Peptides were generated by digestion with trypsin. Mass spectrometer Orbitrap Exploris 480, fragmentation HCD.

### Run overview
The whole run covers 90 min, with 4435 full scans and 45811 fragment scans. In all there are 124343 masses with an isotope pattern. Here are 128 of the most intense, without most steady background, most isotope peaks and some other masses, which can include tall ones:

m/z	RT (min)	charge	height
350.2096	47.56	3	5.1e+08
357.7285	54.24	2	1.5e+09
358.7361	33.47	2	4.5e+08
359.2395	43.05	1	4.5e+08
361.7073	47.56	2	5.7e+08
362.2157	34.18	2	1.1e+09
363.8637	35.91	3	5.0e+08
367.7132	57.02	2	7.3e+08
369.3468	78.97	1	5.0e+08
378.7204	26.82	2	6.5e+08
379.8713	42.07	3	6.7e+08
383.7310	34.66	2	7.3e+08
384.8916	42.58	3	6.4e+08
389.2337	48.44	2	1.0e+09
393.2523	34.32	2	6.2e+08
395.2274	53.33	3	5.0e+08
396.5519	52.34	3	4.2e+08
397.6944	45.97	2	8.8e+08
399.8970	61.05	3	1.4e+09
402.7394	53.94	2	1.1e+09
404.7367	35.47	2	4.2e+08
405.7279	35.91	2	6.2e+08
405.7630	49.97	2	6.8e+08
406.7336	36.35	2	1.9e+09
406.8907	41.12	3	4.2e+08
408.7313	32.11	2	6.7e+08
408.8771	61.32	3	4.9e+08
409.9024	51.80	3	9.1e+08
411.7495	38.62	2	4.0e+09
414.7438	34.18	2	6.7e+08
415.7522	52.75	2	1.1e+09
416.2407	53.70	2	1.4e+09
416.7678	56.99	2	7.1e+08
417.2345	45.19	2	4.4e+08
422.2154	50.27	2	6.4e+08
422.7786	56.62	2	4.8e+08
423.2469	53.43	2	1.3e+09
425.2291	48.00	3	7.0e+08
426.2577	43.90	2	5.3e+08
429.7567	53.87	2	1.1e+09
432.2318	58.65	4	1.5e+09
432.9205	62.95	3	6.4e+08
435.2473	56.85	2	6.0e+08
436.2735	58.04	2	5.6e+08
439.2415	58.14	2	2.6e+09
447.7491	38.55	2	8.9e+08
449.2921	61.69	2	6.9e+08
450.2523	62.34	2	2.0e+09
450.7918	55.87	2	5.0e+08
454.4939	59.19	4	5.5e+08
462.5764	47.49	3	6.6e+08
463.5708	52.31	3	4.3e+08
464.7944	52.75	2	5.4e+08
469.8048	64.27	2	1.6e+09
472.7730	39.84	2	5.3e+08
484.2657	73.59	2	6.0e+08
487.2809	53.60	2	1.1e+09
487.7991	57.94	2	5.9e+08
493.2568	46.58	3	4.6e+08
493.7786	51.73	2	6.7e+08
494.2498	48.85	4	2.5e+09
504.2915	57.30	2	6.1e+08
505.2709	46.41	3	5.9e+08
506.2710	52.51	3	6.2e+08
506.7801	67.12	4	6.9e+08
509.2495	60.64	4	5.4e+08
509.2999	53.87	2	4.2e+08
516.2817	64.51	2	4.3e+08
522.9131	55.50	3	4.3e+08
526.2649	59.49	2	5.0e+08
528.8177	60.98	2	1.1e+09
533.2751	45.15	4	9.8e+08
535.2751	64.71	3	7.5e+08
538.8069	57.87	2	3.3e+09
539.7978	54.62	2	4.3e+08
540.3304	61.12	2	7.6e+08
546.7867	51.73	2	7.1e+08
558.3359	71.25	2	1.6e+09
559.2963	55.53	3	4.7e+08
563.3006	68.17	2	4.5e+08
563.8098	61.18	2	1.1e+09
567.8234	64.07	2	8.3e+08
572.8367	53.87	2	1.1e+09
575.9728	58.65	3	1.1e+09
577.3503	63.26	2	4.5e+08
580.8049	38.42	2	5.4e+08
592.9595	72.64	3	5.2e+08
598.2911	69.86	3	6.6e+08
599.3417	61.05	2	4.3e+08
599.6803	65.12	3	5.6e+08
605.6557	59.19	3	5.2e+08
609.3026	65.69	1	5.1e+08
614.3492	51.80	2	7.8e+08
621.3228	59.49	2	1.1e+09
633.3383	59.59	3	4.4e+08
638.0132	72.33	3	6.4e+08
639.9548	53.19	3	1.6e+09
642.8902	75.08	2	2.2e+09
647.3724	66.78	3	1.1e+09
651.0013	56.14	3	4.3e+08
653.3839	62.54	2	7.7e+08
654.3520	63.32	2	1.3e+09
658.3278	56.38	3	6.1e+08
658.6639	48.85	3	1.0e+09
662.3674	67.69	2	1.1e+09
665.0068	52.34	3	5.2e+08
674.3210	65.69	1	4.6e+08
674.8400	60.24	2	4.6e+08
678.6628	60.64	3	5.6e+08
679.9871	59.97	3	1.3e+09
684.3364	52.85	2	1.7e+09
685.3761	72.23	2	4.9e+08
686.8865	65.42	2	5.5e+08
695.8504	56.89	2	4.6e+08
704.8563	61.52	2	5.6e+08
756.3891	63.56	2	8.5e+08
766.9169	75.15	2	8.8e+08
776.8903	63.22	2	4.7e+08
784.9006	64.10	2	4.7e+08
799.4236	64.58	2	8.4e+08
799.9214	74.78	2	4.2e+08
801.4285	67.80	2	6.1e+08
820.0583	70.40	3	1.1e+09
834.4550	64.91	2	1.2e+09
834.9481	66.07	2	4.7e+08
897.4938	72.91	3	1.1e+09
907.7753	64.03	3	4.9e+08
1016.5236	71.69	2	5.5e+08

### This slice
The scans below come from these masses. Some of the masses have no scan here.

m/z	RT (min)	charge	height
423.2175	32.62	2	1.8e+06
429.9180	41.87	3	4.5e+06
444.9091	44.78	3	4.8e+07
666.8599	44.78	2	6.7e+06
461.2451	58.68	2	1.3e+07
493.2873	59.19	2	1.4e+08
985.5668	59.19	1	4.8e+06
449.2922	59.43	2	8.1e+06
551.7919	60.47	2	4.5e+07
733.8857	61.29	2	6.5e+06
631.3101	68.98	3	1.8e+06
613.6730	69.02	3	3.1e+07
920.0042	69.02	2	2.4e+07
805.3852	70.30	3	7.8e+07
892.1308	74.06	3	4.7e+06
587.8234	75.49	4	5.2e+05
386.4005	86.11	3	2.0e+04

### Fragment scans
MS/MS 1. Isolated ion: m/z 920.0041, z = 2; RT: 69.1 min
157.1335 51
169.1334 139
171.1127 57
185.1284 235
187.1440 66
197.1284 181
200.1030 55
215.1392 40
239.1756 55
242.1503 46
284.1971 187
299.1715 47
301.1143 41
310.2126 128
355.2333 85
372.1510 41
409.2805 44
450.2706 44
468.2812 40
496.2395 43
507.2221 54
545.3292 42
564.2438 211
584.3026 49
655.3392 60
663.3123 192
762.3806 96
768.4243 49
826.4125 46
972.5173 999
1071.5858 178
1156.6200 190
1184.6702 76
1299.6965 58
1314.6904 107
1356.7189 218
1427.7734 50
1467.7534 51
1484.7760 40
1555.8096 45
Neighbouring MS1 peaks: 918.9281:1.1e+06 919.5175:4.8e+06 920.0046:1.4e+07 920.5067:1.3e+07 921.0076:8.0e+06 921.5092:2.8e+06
Interpretation: LAVAQGDLVPLVVGC[+57.0215]AEK (0.99)
Peak annotations: y4 = 507.2221, y5 = 564.2438, y6 = 663.3123, y7 = 762.3806, y9 = 972.5173, y10 = 1071.5858, y11 = 1184.6702, y12 = 1299.6965, y13 = 1356.7189, y14 = 1484.7760, y15 = 1555.8096, b2 = 185.1284, b3 = 284.1971, b4 = 355.2333, b7 = 655.3392, b8 = 768.4243, y14-NH3 = 1467.7534, a2 = 157.1335, int. VP-CO = 169.1334, int. AV = 171.1127, int. VP = 197.1284, int. AQ = 200.1030, int. AVA = 242.1503, int. VAQ = 299.1715, int. QGD = 301.1143, int. LVP = 310.2126, int. AQGD = 372.1510, int. VPLV = 409.2805

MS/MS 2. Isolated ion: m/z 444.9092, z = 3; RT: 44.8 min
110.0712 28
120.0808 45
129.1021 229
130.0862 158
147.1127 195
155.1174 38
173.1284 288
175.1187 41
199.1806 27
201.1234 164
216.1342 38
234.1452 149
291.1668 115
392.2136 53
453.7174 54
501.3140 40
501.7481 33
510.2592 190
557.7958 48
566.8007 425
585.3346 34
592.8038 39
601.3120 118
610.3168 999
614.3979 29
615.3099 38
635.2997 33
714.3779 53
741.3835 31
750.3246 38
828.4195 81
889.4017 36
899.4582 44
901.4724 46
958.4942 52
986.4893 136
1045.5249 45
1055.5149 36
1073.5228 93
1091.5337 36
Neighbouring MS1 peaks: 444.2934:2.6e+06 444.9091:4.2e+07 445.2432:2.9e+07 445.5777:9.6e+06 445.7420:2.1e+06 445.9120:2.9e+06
Interpretation: LSLIRDENTGSK (0.99)
Peak annotations: y1 = 147.1127, y2 = 234.1452, y3 = 291.1668, y4 = 392.2136, y6 = 635.2997, y7 = 750.3246, y8^2 = 453.7174, y9^2 = 510.2592, y10^2 = 566.8007, y11^2 = 610.3168, b2 = 201.1234, y1-H2O = 129.1021, y1-NH3 = 130.0862, y2-H2O = 216.1342, y8-NH3 = 889.4017, y9-NH3^2 = 501.7481, y10-H2O^2 = 557.7958, y11-H2O^2 = 601.3120, a2 = 173.1284

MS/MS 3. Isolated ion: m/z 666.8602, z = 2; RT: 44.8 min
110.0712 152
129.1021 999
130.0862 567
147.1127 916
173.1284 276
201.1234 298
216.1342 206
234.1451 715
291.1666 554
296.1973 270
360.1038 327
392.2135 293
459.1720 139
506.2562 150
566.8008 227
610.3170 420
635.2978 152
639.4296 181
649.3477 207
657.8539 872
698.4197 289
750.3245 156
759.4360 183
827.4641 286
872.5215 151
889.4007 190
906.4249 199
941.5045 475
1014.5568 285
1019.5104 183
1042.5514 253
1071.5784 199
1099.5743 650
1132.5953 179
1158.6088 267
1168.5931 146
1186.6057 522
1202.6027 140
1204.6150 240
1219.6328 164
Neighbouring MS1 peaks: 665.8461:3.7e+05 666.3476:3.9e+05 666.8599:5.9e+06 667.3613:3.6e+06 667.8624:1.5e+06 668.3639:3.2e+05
The same neutral mass as scan 2, at another charge and at about the same time. Recurring here: scan 2's y1, y2, y3, y4, y6, y7, y10^2 and y11^2.
Interpretation: LSLIRDENTGSK (0.99)
Peak annotations: y1 = 147.1127, y2 = 234.1451, y3 = 291.1666, y4 = 392.2135, y5 = 506.2562, y6 = 635.2978, y7 = 750.3245, y8 = 906.4249, y9 = 1019.5104, y10 = 1132.5953, y10^2 = 566.8008, y11 = 1219.6328, y11^2 = 610.3170, b2 = 201.1234, b6 = 698.4197, b7 = 827.4641, b8 = 941.5045, b9 = 1042.5514, b10 = 1099.5743, b11 = 1186.6057, y1-H2O = 129.1021, y1-NH3 = 130.0862, y2-H2O = 216.1342, y8-NH3 = 889.4007, y11-NH3 = 1202.6027, b3-H2O = 296.1973, b11-H2O = 1168.5931, a2 = 173.1284, a9 = 1014.5568, a10 = 1071.5784, a11 = 1158.6088, parent-H2O^2 = 657.8539

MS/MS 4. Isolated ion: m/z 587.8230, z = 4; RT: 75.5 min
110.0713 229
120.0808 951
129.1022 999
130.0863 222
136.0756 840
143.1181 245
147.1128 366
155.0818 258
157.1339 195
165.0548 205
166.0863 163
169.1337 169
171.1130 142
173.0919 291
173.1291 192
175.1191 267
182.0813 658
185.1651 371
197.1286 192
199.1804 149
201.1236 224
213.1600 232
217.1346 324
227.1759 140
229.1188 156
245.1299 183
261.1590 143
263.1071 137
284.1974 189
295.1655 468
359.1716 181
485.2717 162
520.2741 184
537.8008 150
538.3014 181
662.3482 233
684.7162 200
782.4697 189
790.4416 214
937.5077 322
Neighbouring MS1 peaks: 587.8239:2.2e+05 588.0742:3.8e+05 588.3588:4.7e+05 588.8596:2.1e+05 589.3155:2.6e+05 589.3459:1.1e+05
Interpretation: EAPFNIEKIANAIFKAASATGGK (0.90)
Peak annotations: y1 = 147.1128, y3 = 261.1590, y6 = 520.2741, y8 = 662.3482, y9 = 790.4416, y10 = 937.5077, y21^4 = 537.8008, y1-H2O = 129.1022, y1-NH3 = 130.0863, a2 = 173.0919, int. PFN = 359.1716, int. NIEK = 485.2717, immonium F = 120.0808

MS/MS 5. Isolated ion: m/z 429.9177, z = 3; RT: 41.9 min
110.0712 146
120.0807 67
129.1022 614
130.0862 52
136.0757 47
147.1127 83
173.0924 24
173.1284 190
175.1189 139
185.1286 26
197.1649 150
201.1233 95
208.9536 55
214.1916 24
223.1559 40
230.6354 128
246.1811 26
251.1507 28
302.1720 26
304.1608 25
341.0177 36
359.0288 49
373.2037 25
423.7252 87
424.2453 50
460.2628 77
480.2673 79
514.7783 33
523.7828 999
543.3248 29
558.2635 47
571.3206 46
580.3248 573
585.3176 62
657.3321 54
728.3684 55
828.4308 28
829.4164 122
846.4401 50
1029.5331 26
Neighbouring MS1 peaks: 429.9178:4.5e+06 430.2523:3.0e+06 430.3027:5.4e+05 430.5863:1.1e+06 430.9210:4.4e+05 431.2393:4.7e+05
Interpretation: KISITAVDRER (0.99)
Peak annotations: y1 = 175.1189, y2 = 304.1608, y3 = 460.2628, y3^2 = 230.6354, y6^2 = 373.2037, y7 = 846.4401, y7^2 = 423.7252, y8^2 = 480.2673, y9^2 = 523.7828, y10^2 = 580.3248, y4-NH3 = 558.2635, y5-NH3 = 657.3321, y6-NH3 = 728.3684, y7-H2O = 828.4308, y7-NH3 = 829.4164, y9-NH3 = 1029.5331, y9-H2O^2 = 514.7783, y10-H2O^2 = 571.3206, a2 = 214.1916, parent-NH3^3 = 424.2453, int. TA = 173.0924, int. IS-CO = 173.1284, int. IS = 201.1233, int. SIT = 302.1720

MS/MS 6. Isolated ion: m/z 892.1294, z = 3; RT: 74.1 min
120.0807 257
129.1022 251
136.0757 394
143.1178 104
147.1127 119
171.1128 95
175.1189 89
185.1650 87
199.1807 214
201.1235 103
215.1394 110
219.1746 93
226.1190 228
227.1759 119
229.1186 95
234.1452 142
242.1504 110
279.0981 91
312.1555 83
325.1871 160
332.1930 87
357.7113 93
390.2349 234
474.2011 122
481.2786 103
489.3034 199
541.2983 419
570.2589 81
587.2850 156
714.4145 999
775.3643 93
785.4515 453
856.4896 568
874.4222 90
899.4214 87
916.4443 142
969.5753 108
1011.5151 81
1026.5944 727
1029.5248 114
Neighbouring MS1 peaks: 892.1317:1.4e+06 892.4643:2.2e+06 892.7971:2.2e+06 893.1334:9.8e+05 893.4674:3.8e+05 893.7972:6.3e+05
Interpretation: LLDNMLDTLYDANGVGLAAPQVGVSK (0.99)
Peak annotations: y1 = 147.1127, y2 = 234.1452, y4 = 390.2349, y5 = 489.3034, y7 = 714.4145, y7^2 = 357.7113, y8 = 785.4515, y9 = 856.4896, y10 = 969.5753, y11 = 1026.5944, b2 = 227.1759, b5 = 587.2850, b8 = 916.4443, b9 = 1029.5248, y1-H2O = 129.1022, b5-NH3 = 570.2589, b8-NH3 = 899.4214, b9-H2O = 1011.5151, a2 = 199.1807, int. GL-CO = 143.1178, int. GL = 171.1128, int. LD-CO = 201.1235, int. TL = 215.1394, int. PQ = 226.1190, int. LD = 229.1186, int. GLA = 242.1504, int. YD = 279.0981, int. PQV = 325.1871, int. LDNM = 474.2011, int. PQVGV = 481.2786, immonium Y = 136.0757

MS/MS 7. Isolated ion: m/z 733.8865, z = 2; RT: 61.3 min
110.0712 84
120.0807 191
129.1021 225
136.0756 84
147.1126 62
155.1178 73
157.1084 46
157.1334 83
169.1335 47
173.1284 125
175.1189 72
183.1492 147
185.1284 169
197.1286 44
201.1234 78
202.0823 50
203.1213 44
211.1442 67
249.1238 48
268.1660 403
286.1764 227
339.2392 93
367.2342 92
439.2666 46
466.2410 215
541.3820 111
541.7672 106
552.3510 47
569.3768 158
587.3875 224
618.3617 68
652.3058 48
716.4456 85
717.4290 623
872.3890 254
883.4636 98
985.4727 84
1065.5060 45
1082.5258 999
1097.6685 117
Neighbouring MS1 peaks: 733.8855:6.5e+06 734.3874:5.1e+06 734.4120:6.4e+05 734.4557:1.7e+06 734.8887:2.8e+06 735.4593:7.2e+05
Interpretation: IATVPIGYADGFSR (0.99)
Peak annotations: y1 = 175.1189, y4 = 466.2410, y6 = 652.3058, y8 = 872.3890, y9 = 985.4727, y10 = 1082.5258, y10^2 = 541.7672, b2 = 185.1284, b3 = 286.1764, y1-H2O = 157.1084, y10-NH3 = 1065.5060, b3-H2O = 268.1660, b4-H2O = 367.2342, a2 = 157.1334, int. VP-CO = 169.1335, int. TV-CO = 173.1284, int. PI-CO = 183.1492, int. VP = 197.1286, int. TV = 201.1234, int. PI = 211.1442, immonium F = 120.0807, immonium Y = 136.0756

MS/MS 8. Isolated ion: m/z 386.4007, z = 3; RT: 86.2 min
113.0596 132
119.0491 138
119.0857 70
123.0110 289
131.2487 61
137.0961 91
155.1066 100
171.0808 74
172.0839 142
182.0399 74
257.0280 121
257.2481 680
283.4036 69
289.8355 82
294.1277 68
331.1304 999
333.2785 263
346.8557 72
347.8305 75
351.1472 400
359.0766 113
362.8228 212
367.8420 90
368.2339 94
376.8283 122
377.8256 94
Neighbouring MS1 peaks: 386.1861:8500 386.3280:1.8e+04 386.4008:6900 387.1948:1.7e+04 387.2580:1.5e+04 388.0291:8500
Interpretation: unassigned

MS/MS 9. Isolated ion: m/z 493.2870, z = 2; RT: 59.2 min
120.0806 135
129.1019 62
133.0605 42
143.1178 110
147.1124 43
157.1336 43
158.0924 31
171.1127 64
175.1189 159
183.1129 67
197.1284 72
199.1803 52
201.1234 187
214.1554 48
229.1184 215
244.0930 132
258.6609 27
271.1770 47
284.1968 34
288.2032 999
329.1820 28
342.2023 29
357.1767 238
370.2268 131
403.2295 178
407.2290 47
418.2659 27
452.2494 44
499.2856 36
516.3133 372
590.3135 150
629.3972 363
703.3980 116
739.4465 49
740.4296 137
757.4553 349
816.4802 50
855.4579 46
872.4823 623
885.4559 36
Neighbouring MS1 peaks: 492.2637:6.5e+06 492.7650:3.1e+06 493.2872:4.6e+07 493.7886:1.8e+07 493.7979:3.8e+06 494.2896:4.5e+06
Interpretation: IDQILDLR (0.99)
Peak annotations: y1 = 175.1189, y2 = 288.2032, y3 = 403.2295, y4 = 516.3133, y4^2 = 258.6609, y5 = 629.3972, y6 = 757.4553, y7 = 872.4823, b2 = 229.1184, b3 = 357.1767, y1-NH3 = 158.0924, y2-NH3 = 271.1770, y4-NH3 = 499.2856, y6-H2O = 739.4465, y6-NH3 = 740.4296, y6-H2O^2 = 370.2268, y7-NH3 = 855.4579, b4-H2O = 452.2494, a2 = 201.1234, a3 = 329.1820, int. DQ = 244.0930, int. ILD = 342.2023

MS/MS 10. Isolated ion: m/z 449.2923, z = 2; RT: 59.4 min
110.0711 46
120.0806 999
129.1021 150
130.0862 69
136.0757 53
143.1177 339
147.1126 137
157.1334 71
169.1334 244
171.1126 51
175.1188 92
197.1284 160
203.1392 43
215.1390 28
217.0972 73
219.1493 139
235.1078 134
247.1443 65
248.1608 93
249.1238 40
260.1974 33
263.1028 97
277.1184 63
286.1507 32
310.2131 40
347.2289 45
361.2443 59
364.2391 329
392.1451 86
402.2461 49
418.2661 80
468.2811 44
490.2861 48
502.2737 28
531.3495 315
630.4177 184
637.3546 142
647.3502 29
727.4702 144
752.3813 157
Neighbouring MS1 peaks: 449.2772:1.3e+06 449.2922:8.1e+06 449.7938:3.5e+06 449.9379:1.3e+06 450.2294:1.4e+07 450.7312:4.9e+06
Interpretation: GIPVIASIK (0.99)
Peak annotations: y1 = 147.1126, y2 = 260.1974, y3 = 347.2289, y4 = 418.2661, y5 = 531.3495, y6 = 630.4177, y7 = 727.4702, y7^2 = 364.2391, b2 = 171.1126, y1-H2O = 129.1021, y1-NH3 = 130.0862, a2 = 143.1177, int. IPV = 310.2131, int. PVIAS = 468.2811
Probable second peptide in the scan: FDFELTK, charge 2, m/z 450.23; its peaks: y2 = 248.1608, b2 = 263.1028, y3 = 361.2443, y4 = 490.2861, y5 = 637.3546, y6 = 752.3813

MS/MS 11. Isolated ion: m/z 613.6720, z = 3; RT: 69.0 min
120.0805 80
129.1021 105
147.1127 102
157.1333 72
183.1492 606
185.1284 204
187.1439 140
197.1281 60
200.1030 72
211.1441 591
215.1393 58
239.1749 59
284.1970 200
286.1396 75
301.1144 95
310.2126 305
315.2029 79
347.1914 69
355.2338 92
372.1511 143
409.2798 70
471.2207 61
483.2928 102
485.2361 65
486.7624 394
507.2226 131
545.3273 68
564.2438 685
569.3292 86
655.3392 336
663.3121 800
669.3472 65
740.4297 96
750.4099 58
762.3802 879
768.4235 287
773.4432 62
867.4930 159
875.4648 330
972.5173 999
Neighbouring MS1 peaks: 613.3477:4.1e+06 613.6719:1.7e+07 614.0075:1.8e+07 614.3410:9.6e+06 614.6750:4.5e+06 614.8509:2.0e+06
Same neutral mass as scan 1, in a different charge state and at about the same time. Shared peaks include scan 1's b4, b7, b8, y4, y5, y6, y7 and y9.
Interpretation: LAVAQGDLVPLVVGC[+57.0215]AEK (0.99)
Peak annotations: y1 = 147.1127, y3 = 347.1914, y4 = 507.2226, y5 = 564.2438, y6 = 663.3121, y7 = 762.3802, y8 = 875.4648, y9 = 972.5173, y9^2 = 486.7624, b2 = 185.1284, b3 = 284.1970, b4 = 355.2338, b5 = 483.2928, b7 = 655.3392, b8 = 768.4235, b9 = 867.4930, y1-H2O = 129.1021, b8-H2O = 750.4099, a2 = 157.1333, a8 = 740.4297, int. PL-CO = 183.1492, int. VP = 197.1281, int. AQ = 200.1030, int. PL = 211.1441, int. GDL = 286.1396, int. QGD = 301.1144, int. LVP = 310.2126, int. AQGD = 372.1511, int. VPLV = 409.2798

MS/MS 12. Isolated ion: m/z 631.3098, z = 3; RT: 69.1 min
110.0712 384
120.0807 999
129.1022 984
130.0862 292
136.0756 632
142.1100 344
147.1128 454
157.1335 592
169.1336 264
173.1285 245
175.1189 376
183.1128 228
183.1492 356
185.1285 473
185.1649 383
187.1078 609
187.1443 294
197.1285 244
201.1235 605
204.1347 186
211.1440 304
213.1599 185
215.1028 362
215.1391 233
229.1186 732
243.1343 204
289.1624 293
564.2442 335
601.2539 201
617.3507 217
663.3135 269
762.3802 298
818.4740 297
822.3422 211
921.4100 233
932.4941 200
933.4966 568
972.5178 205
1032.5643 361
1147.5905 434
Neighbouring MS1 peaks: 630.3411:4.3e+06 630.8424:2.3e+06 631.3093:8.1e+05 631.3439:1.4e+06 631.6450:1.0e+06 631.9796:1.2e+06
Interpretation: LAVAQGDLVPLVVGC[+57.0215]AEK plus an iron(III) ion in place of three protons (+52.911 Da), site not determined (0.40)
Peak annotations: y1 = 147.1128, y5 = 564.2442, y6 = 663.3135, y7 = 762.3802, y9 = 972.5178, b2 = 185.1285, y1-H2O = 129.1022, y1-NH3 = 130.0862, a2 = 157.1335

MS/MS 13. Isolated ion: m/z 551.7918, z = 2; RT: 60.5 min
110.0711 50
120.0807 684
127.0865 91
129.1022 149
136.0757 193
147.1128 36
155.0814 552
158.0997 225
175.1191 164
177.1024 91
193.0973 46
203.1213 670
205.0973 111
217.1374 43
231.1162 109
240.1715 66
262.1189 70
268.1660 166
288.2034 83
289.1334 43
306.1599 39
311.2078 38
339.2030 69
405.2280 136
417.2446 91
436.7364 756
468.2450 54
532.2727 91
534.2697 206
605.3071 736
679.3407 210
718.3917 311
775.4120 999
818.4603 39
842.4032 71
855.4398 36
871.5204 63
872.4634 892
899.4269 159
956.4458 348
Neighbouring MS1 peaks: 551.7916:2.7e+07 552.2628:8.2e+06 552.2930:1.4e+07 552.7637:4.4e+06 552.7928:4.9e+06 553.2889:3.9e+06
Interpretation: MVPGIAEVMR (0.99)
Peak annotations: y1 = 175.1191, y2 = 306.1599, y3 = 405.2280, y4 = 534.2697, y5 = 605.3071, y6 = 718.3917, y7 = 775.4120, y8 = 872.4634, y8^2 = 436.7364, b2 = 231.1162, y2-NH3 = 289.1334, y8-NH3 = 855.4398, a2 = 203.1213, int. PG-CO = 127.0865, int. PG = 155.0814, int. PGI = 268.1660, int. PGIA = 339.2030, int. PGIAE = 468.2450
Probable second peptide in the scan: FGGYFDELR, charge 2, m/z 552.26; its peaks: b2 = 205.0973, b3 = 262.1189, y2 = 288.2034, y3 = 417.2446, y4 = 532.2727, y5 = 679.3407, y6 = 842.4032, y7 = 899.4269, y8 = 956.4458

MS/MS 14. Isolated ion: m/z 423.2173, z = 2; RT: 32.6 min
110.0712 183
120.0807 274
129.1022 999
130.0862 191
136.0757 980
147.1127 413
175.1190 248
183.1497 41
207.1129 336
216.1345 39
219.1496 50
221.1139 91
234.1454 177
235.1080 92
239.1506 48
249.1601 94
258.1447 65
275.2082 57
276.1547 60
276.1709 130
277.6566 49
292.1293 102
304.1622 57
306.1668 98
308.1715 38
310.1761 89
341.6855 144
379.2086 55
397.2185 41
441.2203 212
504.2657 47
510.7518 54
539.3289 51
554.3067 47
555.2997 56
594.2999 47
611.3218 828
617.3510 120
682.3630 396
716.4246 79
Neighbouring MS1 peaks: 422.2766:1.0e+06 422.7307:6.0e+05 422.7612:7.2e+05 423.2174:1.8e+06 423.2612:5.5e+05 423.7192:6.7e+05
Interpretation: YAGLHER (0.99)
Peak annotations: y1 = 175.1190, y2 = 304.1622, y3 = 441.2203, y4 = 554.3067, y4^2 = 277.6566, y5 = 611.3218, y5^2 = 306.1668, y6 = 682.3630, y6^2 = 341.6855, b2 = 235.1080, b3 = 292.1293, y5-NH3 = 594.2999, a2 = 207.1129, int. GLH = 308.1715, int. AGLH = 379.2086, immonium H = 110.0712, immonium Y = 136.0757

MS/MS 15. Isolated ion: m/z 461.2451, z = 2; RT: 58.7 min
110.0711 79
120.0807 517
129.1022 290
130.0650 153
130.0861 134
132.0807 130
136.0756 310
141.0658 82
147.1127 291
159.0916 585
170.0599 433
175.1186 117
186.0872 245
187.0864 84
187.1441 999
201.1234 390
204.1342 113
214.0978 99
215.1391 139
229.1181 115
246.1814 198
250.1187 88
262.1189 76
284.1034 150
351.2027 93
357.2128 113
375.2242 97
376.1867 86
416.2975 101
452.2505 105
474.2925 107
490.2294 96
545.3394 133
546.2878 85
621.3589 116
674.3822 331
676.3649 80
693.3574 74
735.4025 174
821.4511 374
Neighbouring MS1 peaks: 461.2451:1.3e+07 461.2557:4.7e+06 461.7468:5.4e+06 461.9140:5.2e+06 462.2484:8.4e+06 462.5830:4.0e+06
Interpretation: WNFVEVK (0.99)
Peak annotations: y1 = 147.1127, y2 = 246.1814, y3 = 375.2242, y4 = 474.2925, y5 = 621.3589, y6 = 735.4025, y1-H2O = 129.1022, y1-NH3 = 130.0861, y3-H2O = 357.2128, b2-NH3 = 284.1034, int. FVE = 376.1867, int. NFVE = 490.2294, immonium F = 120.0807, immonium W = 159.0916

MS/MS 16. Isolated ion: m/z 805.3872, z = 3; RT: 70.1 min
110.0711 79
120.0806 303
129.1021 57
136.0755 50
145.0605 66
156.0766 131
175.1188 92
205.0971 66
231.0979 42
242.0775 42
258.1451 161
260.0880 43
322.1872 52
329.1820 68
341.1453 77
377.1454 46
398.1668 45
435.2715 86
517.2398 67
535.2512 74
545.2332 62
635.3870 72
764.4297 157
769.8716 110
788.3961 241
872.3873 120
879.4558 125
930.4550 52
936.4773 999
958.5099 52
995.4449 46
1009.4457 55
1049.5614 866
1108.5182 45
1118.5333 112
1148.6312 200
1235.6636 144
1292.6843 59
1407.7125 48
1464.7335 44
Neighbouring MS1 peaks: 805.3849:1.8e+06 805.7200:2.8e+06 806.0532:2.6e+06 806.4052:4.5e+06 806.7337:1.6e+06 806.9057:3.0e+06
Interpretation: SGIAFGEVDPLGYVHPDQFTQH (0.90)
Peak annotations: y1 = 156.0766, y7 = 872.3873, y8 = 1009.4457, y9 = 1108.5182, y13^2 = 769.8716, b2 = 145.0605, b3 = 258.1451, b4 = 329.1820, int. PDQ = 341.1453, immonium H = 110.0711, immonium F = 120.0806, immonium Y = 136.0755

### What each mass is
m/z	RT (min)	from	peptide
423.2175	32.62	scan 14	YAGLHER
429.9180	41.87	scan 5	KISITAVDRER
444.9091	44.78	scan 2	LSLIRDENTGSK
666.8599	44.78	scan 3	LSLIRDENTGSK
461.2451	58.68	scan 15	WNFVEVK
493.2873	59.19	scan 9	IDQILDLR
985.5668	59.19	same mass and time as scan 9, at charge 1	IDQILDLR
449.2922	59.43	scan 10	GIPVIASIK
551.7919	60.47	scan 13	MVPGIAEVMR
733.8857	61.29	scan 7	IATVPIGYADGFSR
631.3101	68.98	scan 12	LAVAQGDLVPLVVGC[+57.0215]AEK with an iron(III) ion in place of three protons (+52.911 Da); the site is not settled (only a guess)
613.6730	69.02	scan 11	LAVAQGDLVPLVVGC[+57.0215]AEK
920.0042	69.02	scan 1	LAVAQGDLVPLVVGC[+57.0215]AEK
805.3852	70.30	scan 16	SGIAFGEVDPLGYVHPDQFTQH
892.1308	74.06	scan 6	LLDNMLDTLYDANGVGLAAPQVGVSK
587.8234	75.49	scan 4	EAPFNIEKIANAIFKAASATGGK
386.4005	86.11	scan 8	unassigned